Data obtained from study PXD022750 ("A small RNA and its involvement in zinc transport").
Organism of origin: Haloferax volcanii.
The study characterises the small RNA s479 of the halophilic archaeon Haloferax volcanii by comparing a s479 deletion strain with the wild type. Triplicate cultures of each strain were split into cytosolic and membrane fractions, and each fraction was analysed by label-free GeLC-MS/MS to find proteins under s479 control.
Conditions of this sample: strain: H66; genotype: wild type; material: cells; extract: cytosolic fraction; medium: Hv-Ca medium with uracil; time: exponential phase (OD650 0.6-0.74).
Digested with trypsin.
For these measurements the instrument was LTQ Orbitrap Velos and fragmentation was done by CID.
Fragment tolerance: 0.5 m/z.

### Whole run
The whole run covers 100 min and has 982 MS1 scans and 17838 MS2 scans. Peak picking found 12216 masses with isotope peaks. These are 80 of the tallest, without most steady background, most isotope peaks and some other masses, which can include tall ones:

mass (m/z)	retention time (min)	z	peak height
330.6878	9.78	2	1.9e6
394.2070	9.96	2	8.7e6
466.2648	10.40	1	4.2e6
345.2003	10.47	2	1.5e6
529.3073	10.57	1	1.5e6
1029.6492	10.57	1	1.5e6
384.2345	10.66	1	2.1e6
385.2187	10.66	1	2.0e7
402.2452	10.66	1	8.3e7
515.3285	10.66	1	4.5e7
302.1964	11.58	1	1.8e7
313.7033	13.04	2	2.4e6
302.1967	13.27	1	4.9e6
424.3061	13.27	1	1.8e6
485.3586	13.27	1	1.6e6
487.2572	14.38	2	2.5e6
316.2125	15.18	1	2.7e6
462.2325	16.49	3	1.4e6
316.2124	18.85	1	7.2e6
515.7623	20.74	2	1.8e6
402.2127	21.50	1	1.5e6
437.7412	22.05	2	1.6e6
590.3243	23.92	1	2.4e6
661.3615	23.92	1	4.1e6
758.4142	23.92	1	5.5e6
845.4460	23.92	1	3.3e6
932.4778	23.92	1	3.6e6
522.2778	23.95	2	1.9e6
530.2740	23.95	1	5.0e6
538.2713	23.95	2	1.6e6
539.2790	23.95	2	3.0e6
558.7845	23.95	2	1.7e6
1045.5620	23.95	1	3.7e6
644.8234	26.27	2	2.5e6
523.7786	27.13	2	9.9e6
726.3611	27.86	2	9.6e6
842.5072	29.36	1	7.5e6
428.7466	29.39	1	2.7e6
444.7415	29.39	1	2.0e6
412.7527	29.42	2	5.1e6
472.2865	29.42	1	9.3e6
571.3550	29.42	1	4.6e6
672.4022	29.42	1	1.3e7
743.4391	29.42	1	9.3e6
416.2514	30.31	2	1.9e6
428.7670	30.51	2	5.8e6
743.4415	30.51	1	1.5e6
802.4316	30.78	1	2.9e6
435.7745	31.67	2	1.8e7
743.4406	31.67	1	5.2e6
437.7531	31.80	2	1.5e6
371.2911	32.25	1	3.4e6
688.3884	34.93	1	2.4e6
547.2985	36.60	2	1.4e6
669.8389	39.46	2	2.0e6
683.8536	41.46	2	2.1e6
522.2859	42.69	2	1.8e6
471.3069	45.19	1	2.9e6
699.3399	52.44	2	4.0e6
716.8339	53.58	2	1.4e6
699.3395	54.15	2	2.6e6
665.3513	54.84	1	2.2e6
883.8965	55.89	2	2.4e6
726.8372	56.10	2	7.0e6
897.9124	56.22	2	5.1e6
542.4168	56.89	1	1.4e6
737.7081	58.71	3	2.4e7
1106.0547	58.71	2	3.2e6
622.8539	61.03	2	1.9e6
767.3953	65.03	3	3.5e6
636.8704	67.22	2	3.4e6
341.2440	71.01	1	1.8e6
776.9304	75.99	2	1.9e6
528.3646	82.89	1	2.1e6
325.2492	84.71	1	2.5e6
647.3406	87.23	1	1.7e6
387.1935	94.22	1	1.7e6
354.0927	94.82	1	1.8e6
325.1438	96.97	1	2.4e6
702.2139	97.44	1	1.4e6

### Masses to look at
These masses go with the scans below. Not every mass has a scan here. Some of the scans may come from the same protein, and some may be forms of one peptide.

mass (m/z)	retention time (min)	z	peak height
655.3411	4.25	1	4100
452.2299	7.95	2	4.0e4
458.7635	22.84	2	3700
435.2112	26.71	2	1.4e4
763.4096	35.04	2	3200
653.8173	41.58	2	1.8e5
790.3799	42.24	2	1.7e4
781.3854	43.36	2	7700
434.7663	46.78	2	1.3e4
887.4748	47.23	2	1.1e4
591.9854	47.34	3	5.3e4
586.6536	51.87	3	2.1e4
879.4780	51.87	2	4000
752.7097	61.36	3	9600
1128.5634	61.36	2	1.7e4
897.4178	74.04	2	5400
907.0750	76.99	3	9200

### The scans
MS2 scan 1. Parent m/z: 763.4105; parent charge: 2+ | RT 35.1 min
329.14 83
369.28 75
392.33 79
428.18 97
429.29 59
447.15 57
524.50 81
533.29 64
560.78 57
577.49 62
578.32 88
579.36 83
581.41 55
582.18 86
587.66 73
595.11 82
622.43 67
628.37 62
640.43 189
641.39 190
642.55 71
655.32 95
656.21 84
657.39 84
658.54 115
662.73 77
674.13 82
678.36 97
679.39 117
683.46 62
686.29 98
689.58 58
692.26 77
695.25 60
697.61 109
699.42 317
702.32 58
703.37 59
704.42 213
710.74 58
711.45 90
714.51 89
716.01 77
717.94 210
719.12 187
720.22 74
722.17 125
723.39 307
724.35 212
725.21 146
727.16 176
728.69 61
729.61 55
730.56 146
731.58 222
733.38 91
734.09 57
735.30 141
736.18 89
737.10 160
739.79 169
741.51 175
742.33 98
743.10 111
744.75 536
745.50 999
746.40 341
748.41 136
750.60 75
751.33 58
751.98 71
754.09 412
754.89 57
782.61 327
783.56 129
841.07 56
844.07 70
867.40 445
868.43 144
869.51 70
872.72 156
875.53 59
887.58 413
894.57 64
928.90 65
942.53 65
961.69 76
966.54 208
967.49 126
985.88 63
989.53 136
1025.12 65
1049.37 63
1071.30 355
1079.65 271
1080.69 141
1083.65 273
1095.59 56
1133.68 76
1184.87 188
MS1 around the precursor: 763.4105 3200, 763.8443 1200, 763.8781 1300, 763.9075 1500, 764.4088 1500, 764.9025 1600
Interpreted peaks: -
Proposed sequence: no confident match

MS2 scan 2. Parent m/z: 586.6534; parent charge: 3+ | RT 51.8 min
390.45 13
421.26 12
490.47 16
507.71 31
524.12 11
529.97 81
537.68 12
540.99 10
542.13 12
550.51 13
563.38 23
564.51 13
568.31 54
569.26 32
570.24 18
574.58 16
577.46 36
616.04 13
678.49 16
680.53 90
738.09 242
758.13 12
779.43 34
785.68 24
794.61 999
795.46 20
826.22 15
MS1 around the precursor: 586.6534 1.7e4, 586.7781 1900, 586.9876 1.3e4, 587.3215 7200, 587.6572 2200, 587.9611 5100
Interpreted peaks:
563.38  y5
779.43  y7 +TD
680.53  y12^2+
738.09  y13^2+ +D
794.61  y14^2+ +L
785.68  y14-H2O^2+
Proposed sequence: AVLDERPVVTDITMAK
Certainty: confident, 99%

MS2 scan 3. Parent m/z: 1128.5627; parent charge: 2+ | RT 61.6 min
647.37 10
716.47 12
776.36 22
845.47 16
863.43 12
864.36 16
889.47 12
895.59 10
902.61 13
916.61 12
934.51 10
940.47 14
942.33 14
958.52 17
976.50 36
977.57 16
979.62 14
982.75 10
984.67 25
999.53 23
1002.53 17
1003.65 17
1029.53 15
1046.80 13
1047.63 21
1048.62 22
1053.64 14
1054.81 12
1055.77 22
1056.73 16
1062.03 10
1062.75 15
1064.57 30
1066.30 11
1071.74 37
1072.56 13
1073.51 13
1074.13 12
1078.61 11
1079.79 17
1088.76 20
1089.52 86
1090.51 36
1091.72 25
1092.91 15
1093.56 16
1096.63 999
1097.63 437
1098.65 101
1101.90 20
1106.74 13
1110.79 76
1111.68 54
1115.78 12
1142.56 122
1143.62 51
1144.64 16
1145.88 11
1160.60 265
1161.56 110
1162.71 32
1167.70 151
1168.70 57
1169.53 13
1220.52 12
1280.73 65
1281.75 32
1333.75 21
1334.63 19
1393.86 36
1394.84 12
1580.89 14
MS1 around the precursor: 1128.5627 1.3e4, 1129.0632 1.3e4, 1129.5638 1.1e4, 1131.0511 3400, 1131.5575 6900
Interpreted peaks:
999.53  y9
1096.63  y10 +P
1167.70  y11 +A
1280.73  y12 +L
1393.86  y13 +I
976.50  b9
1089.52  b10 +L
1160.60  b11 +A
1142.56  b11-H2O
977.57  b9 isotope
1090.51  b10 isotope
1097.63  y10 isotope
1143.62  b11-H2O isotope
1161.56  b11 isotope
1168.70  y11 isotope
1281.75  y12 isotope
1394.84  y13 isotope
Proposed sequence: SPEEFSGEILAPPGLQETAQR
Certainty: probable, 90%

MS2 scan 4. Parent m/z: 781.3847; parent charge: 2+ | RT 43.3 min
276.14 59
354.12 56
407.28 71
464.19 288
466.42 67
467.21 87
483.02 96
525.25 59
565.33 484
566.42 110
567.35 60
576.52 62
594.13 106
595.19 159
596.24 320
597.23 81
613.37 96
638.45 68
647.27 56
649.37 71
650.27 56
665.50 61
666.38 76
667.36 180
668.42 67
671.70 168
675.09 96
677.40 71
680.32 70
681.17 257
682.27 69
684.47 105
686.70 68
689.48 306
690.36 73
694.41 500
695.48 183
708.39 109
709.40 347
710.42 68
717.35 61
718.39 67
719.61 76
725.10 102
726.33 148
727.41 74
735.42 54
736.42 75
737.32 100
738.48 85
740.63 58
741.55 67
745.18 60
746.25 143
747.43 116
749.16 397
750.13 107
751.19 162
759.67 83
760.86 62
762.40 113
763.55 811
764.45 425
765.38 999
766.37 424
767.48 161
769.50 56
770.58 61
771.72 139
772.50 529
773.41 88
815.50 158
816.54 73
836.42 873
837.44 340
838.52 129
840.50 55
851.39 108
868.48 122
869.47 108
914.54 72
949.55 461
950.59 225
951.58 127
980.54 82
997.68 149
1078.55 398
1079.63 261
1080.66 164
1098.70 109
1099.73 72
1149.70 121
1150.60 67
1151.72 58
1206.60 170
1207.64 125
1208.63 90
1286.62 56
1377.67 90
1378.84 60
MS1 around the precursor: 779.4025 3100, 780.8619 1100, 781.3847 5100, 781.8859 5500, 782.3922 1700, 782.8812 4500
Interpreted peaks:
276.14  y2 +TR
407.28  y3 +M
464.19  y4 +G
565.33  y5 +T
694.41  y6 +E
765.38  y7 +A
836.42  y8 +A
949.55  y9 +L
1078.55  y10 +E
1149.70  y11 +A
1206.60  y12 +G
1377.67  y14 +GN
689.48  y14^2+
613.37  b7
726.33  b8 +L
868.48  b10 +AA
1098.70  b12 +ET
1286.62  b14 +GM
677.40  y6-NH3
467.21  b6-NH3
596.24  b7-NH3
708.39  b8-H2O
709.40  b8-NH3
851.39  b10-NH3
980.54  b11-NH3
769.50  a9
840.50  a10
772.50  precursor-H2O^2+
566.42  y5 isotope
597.23  b7-NH3 isotope
695.48  y6 isotope
710.42  b8-NH3 isotope
727.41  b8 isotope
766.37  y7 isotope
837.44  y8 isotope
950.59  y9 isotope
1079.63  y10 isotope
1099.73  b12 isotope
1150.60  y11 isotope
1207.64  y12 isotope
1378.84  y14 isotope
Proposed sequence: AIGNGAELAAETGMTR
Certainty: confident, 99%

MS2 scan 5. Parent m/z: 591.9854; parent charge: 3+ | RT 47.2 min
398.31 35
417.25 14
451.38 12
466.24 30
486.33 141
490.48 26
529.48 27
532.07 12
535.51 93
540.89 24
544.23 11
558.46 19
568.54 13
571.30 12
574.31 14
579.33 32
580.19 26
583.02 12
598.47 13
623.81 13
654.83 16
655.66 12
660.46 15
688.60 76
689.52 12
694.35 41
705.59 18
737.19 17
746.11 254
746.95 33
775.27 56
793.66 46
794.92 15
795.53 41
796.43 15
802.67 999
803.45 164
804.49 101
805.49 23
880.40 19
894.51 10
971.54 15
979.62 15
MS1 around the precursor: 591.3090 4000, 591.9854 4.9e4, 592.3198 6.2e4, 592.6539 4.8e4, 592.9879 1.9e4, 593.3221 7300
Against scan 2, the neutral mass is about 16.00 Da heavier. Moved by the same mass, divided by the ion's charge: that scan's y5 to 579.33, y7 to 795.53, y12^2+ to 688.60, y13^2+ to 746.11, y14^2+ to 802.67.
Interpreted peaks:
466.24  y4
579.33  y5 +I
694.35  y6 +D
795.53  y7 +T
398.31  y7^2+
688.60  y12^2+
746.11  y13^2+ +D
802.67  y14^2+ +L
535.51  y14^3+
490.48  b9^2+
540.89  b10^2+ +T
796.43  y7 isotope
Proposed sequence: AVLDERPVVTDITM(+15.99)AK
Certainty: confident, 99%

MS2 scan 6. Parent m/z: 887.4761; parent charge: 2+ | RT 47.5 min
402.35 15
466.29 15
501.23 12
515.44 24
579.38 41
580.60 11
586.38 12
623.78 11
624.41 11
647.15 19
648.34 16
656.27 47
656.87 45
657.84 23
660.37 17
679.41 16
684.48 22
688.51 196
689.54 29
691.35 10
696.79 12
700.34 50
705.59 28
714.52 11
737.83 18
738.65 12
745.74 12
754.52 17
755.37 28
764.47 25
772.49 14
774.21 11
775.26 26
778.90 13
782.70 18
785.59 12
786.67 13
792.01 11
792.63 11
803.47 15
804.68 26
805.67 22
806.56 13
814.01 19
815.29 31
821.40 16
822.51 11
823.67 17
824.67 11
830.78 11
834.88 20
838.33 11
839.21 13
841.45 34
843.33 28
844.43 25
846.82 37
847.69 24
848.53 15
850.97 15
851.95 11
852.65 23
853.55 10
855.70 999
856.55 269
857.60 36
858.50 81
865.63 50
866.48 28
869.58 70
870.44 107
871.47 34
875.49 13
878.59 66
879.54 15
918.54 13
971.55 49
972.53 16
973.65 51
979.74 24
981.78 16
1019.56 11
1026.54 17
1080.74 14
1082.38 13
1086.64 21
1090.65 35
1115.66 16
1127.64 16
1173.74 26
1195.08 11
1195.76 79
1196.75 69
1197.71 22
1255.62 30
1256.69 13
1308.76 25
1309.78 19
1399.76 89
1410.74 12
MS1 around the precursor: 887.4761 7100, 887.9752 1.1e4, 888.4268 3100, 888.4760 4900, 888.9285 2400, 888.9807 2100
Interpreted peaks:
579.38  y5
1090.65  y10
688.51  y12^2+ +ER
684.48  b6
979.74  b9 +PVV
1195.76  b11 +TD
1308.76  b12 +I
764.47  b7-NH3
878.59  precursor-H2O^2+
1196.75  b11 isotope
1309.78  b12 isotope
Proposed sequence: AVLDERPVVTDITM(+15.99)AK
Certainty: probable, 90%

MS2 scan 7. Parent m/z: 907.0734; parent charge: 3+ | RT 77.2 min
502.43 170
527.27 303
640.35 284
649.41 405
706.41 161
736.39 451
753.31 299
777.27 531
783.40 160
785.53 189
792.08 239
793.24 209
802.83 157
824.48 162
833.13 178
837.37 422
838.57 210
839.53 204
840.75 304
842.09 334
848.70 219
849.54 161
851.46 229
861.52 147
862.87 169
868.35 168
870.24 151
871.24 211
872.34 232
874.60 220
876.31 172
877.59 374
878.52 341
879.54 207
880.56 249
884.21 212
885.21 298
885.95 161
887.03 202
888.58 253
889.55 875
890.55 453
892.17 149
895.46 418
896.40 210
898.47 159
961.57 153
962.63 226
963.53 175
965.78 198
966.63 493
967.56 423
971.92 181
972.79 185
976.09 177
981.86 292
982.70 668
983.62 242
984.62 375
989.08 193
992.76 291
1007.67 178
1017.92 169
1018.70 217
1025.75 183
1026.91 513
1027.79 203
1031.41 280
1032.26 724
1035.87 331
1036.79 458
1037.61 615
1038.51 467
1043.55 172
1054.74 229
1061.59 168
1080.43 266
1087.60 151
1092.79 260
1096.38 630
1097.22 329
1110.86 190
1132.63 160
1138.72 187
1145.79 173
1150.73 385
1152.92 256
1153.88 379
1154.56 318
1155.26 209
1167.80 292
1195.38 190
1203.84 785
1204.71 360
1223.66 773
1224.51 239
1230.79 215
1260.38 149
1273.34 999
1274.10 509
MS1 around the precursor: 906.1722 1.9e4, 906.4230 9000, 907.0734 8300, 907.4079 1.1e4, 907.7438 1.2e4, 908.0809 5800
Interpreted peaks:
502.43  y4
736.39  y6 +SM(+15.99)
837.37  y7 +T
966.63  y8 +E
1037.61  y9 +A
1150.73  y10 +I
871.24  y15^2+
1007.67  y18^2+ +ATT
1092.79  y20^2+ +LG
706.41  b7
777.27  b8 +A
785.53  b15^2+
842.09  b16^2+ +I
877.59  b17^2+ +A
992.76  b19^2+ +ET
1223.66  b23^2+
1273.34  b24^2+ +V
649.41  y5 or b6
1035.87  y19^2+ or b20^2+
838.57  y7 isotope
1038.51  y9 isotope
Proposed sequence: DAYADLGATTQEAM(+15.99)DIAETSM(+15.99)DIVR
Certainty: confident, 99%

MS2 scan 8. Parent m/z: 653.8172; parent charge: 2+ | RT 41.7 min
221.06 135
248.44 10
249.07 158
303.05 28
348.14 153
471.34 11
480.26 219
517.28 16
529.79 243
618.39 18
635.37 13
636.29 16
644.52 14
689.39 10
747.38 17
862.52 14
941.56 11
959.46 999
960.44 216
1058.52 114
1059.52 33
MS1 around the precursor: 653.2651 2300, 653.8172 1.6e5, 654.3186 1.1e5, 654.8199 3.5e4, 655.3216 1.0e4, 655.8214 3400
Interpreted peaks:
517.28  y4
959.46  y8
480.26  y8^2+
1058.52  y9 +V
529.79  y9^2+
249.07  b2 +TF
348.14  b3 +V
689.39  b6 +PDE
221.06  a2
960.44  y8 isotope
1059.52  y9 isotope
Proposed sequence: TFVPDETLNDR
Certainty: confident, 99%

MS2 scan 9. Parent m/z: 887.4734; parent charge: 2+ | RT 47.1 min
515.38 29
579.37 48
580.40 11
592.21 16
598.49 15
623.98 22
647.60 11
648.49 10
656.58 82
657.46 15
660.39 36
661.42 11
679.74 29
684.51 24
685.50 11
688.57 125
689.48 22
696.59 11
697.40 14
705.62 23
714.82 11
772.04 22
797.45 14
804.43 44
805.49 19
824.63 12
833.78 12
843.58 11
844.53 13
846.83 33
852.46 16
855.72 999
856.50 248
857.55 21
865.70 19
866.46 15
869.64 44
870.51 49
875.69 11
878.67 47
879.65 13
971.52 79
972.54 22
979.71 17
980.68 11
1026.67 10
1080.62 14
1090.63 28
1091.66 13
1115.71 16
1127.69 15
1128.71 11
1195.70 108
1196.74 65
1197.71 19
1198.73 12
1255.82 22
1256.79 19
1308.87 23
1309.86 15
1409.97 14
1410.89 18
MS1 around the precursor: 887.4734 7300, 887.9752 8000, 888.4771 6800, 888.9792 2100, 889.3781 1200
Same precursor as scan 6 and at about the same time. The peaks in common include that scan's b6, b11, b12, y5, y10 and y12^2+.
Interpreted peaks:
579.37  y5
1090.63  y10
623.98  y11^2+ +R
688.57  y12^2+ +E
684.51  b6
1195.70  b11
1308.87  b12 +I
656.58  a6
878.67  precursor-H2O^2+
580.40  y5 isotope
685.50  b6 isotope
1091.66  y10 isotope
1196.74  b11 isotope
1309.86  b12 isotope
Proposed sequence: AVLDERPVVTDITM(+15.99)AK
Certainty: confident, 99%

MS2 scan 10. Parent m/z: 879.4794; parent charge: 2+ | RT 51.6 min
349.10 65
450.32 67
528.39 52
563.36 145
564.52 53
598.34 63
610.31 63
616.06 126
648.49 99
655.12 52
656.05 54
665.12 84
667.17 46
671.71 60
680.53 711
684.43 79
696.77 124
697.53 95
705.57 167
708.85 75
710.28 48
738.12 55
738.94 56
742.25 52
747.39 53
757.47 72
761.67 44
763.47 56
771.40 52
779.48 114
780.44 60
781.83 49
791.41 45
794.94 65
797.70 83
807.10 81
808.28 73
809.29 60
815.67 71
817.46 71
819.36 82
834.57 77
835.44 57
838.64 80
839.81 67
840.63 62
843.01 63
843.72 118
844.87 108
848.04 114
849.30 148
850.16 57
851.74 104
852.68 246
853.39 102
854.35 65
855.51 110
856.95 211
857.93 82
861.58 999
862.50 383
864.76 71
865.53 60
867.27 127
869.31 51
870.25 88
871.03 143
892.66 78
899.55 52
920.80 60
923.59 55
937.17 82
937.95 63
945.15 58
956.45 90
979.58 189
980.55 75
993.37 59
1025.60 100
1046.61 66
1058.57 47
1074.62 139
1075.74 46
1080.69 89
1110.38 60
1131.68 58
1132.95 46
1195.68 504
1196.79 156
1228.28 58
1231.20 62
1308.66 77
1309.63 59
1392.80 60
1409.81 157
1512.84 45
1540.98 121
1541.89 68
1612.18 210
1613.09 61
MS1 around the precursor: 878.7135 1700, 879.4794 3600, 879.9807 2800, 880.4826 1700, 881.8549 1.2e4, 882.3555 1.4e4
The same neutral mass as scan 2, in a different charge state and at about the same time. Shared peaks include that scan's y5, y7 and y12^2+.
Interpreted peaks:
349.10  y3 +MAK
450.32  y4 +T
563.36  y5 +I
779.48  y7 +TD
1074.62  y10 +PVV
616.06  y11^2+ +R
680.53  y12^2+ +E
528.39  b5
684.43  b6 +R
979.58  b9 +PVV
1080.69  b10 +T
1195.68  b11 +D
1409.81  b13 +IT
705.57  b13^2+
1540.98  b14 +M
763.47  b7-H2O
1392.80  b13-NH3
1512.84  a14
564.52  y5 isotope
780.44  y7 isotope
980.55  b9 isotope
1075.74  y10 isotope
1196.79  b11 isotope
1541.89  b14 isotope
Proposed sequence: AVLDERPVVTDITMAK
Certainty: confident, 99%

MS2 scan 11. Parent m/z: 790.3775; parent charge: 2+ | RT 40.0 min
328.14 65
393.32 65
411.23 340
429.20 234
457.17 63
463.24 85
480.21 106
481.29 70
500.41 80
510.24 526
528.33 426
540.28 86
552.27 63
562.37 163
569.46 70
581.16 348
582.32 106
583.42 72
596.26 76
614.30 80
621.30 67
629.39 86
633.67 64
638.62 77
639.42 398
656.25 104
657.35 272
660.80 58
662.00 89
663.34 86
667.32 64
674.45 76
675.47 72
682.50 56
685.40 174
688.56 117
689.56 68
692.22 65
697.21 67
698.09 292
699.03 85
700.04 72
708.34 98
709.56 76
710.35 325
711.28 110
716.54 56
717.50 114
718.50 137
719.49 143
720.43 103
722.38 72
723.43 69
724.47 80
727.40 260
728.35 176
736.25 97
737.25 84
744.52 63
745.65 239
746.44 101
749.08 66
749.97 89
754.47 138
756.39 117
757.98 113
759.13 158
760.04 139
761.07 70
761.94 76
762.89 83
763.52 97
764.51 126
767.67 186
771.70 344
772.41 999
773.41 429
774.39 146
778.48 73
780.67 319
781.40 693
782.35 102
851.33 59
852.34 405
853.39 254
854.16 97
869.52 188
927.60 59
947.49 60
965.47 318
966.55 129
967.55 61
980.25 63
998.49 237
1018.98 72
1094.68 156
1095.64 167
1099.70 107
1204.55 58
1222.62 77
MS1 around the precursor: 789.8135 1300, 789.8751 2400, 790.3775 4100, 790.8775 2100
Interpreted peaks:
480.21  y4
581.16  y5 +T
710.35  y6 +E
852.34  y8 +AA
965.47  y9 +L
1094.68  y10 +E
1222.62  y12 +GA
754.47  y15^2+ +IGN(+0.98)
614.30  b7
727.40  b8 +L
869.52  b10 +AA
998.49  b11 +E
463.24  y4-NH3
947.49  y9-H2O
1204.55  y12-H2O
596.26  b7-H2O
457.17  a6
780.67  precursor-H2O^2+
582.32  y5 isotope
711.28  y6 isotope
853.39  y8 isotope
966.55  y9 isotope
Proposed sequence: AIGN(+0.98)GAELAAETGM(+15.99)TR at M+1
Certainty: probable, 90%

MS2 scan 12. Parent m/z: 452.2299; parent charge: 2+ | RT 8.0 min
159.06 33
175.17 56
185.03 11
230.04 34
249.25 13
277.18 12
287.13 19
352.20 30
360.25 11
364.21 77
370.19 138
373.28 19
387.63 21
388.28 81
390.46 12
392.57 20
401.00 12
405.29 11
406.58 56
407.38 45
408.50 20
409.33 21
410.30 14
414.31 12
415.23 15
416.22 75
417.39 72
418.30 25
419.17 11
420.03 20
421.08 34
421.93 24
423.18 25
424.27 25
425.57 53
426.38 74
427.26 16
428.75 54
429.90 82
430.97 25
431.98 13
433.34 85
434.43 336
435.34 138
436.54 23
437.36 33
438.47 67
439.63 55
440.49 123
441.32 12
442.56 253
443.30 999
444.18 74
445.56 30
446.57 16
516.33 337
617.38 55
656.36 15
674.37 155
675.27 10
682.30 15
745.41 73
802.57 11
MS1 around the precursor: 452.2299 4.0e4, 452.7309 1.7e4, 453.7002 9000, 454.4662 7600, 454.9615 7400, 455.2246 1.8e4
Interpreted peaks:
516.33  y5
617.38  y6 +T
674.37  y7 +G
745.41  y8 +A
159.06  b2 +TG
230.04  b3 +A
388.28  b5 +GT
370.19  b5-H2O
443.30  precursor-H2O^2+
675.27  y7 isotope
Proposed sequence: TGAGTPSQGK
Certainty: confident, 99%

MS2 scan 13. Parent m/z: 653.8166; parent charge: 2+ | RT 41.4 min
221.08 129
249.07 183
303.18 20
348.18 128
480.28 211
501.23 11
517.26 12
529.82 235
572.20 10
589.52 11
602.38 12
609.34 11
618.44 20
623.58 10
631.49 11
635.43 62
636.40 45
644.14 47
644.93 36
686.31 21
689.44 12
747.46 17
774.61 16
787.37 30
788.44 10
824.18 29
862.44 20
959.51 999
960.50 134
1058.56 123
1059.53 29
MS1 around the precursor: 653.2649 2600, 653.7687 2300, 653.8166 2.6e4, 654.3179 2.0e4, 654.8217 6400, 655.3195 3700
The same precursor as scan 8 and at about the same time. Recurring here: scan 8's b2, b3, b6, y8, y8^2+, y9 and y9^2+.
Interpreted peaks:
862.44  y7
959.51  y8 +P
480.28  y8^2+
1058.56  y9 +V
529.82  y9^2+
249.07  b2 +TF
348.18  b3 +V
689.44  b6 +PDE
221.08  a2
960.50  y8 isotope
1059.53  y9 isotope
Proposed sequence: TFVPDETLNDR
Certainty: confident, 99%

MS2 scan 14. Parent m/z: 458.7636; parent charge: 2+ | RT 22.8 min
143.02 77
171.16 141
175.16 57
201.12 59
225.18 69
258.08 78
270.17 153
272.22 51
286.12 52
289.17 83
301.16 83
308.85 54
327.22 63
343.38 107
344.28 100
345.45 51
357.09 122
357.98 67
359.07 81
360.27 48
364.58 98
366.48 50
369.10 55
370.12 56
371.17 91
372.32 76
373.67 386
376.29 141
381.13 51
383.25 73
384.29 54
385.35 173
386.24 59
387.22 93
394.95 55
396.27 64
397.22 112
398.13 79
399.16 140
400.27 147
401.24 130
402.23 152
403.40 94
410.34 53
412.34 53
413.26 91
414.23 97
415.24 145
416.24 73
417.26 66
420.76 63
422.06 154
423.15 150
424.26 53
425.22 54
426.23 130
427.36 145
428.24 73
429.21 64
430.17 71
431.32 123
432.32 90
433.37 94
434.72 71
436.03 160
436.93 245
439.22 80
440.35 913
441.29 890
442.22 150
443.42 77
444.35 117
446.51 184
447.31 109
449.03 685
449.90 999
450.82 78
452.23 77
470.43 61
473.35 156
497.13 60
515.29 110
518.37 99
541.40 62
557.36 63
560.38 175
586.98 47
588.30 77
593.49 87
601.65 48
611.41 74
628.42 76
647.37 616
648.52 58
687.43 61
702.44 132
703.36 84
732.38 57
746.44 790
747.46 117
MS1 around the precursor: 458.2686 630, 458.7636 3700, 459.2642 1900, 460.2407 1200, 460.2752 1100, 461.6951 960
Interpreted peaks:
175.16  y1 +R
289.17  y2 +N
402.23  y3 +L
473.35  y4 +A
560.38  y5 +S
647.37  y6 +S
746.44  y7 +V
373.67  y7^2+
171.16  b2 +AV
270.17  b3 +V
444.35  b5 +SS
515.29  b6 +A
628.42  b7 +L
426.23  b5-H2O
449.90  precursor-H2O^2+
648.52  y6 isotope
747.46  y7 isotope
Proposed sequence: AVVSSALNR
Certainty: confident, 99%

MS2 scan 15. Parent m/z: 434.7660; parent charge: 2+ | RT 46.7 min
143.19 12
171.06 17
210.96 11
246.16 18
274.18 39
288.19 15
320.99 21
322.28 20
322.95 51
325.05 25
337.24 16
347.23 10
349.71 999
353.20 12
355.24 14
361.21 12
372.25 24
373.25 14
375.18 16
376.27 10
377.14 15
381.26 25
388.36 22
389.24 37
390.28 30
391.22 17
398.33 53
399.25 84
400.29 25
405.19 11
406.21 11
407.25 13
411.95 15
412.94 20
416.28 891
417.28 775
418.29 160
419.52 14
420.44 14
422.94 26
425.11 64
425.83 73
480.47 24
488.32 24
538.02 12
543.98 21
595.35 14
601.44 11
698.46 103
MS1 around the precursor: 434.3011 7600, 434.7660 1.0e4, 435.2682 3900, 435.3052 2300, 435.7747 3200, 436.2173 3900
Interpreted peaks:
274.18  y2 +VR
389.24  y3 +D
488.32  y4 +V
698.46  y6 +PL
349.71  y6^2+
381.26  b4
480.47  b5 +V
372.25  y3-NH3
425.83  precursor-H2O^2+
Proposed sequence: GLPLVDVR
Certainty: confident, 99%

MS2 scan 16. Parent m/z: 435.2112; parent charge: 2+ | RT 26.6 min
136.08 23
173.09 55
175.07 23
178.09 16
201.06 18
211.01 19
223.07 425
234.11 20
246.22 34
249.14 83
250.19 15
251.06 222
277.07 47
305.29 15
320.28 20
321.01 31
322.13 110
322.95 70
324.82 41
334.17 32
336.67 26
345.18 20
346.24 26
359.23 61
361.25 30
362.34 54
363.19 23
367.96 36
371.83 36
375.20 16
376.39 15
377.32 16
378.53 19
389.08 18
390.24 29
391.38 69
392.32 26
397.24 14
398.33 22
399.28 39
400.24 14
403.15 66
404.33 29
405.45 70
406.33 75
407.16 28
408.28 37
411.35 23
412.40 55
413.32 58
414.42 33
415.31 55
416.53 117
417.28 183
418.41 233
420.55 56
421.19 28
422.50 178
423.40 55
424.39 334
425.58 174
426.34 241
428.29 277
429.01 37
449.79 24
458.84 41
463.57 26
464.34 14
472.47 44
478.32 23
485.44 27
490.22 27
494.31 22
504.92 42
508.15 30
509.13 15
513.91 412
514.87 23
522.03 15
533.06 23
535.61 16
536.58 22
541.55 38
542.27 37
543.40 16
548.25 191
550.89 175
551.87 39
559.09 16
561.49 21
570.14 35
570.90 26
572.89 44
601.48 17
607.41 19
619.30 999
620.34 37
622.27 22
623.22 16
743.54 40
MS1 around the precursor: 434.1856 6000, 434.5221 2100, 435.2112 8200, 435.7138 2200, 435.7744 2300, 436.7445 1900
Interpreted peaks:
234.11  y2 +SK
548.25  y4 +WQ
619.30  y5 +A
251.06  b2 +SY
322.13  b3 +A
508.15  b4 +W
490.22  b4-H2O
223.07  a2
426.34  precursor-H2O^2+
136.08  immonium Y
620.34  y5 isotope
Proposed sequence: SYAWQSK
Certainty: confident, 98%

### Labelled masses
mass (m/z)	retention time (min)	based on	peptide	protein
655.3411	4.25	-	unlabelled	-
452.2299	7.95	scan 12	TGAGTPSQGK	rpl37e
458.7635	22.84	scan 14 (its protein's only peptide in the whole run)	AVVSSALNR	Mechanosensitive ion channel (A0A558G7D2) (rests on one peptide)
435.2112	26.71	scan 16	SYAWQSK	rpl37e
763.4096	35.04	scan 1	unlabelled	-
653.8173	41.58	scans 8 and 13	TFVPDETLNDR	Precorrin-8X methylmutase (A0A8T5CIH3)
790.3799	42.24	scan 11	AIGN(+0.98)GAELAAETGM(+15.99)TR at M+1	Precorrin-8X methylmutase (A0A8T5CIH3)
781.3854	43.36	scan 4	AIGNGAELAAETGMTR	Precorrin-8X methylmutase (A0A8T5CIH3)
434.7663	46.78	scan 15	GLPLVDVR	tssA
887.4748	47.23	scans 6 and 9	AVLDERPVVTDITM(+15.99)AK	Precorrin-8X methylmutase (A0A8T5CIH3)
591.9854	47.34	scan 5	AVLDERPVVTDITM(+15.99)AK	Precorrin-8X methylmutase (A0A8T5CIH3)
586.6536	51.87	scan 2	AVLDERPVVTDITMAK	Precorrin-8X methylmutase (A0A8T5CIH3)
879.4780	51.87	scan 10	AVLDERPVVTDITMAK	Precorrin-8X methylmutase (A0A8T5CIH3)
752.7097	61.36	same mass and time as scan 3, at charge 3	SPEEFSGEILAPPGLQETAQR	tssA
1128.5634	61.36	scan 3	SPEEFSGEILAPPGLQETAQR	tssA
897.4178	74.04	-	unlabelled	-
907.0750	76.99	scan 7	DAYADLGATTQEAM(+15.99)DIAETSM(+15.99)DIVR	Precorrin-8X methylmutase (A0A8T5CIH3)

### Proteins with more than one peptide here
- Scans 2, 4, 5, 6, 7, 8, 9, 10, 11 and 13: 4 peptides of Precorrin-8X methylmutase (JK351_02980, A0A8T5CIH3). These scans cover residues 5-40, 71-86 and 101-116 of its 226 residues.
- Scans 3 and 15: 2 peptides of Putative thiosulfate sulfurtransferase (tssA, D4GYM0). These scans cover residues 167-195 of its 286 residues.
- Scans 12 and 16: 2 peptides of Large ribosomal subunit protein eL37 (rpl37e, A0A558GDF5). These scans cover residues 2-11 and 48-54 of its 58 residues.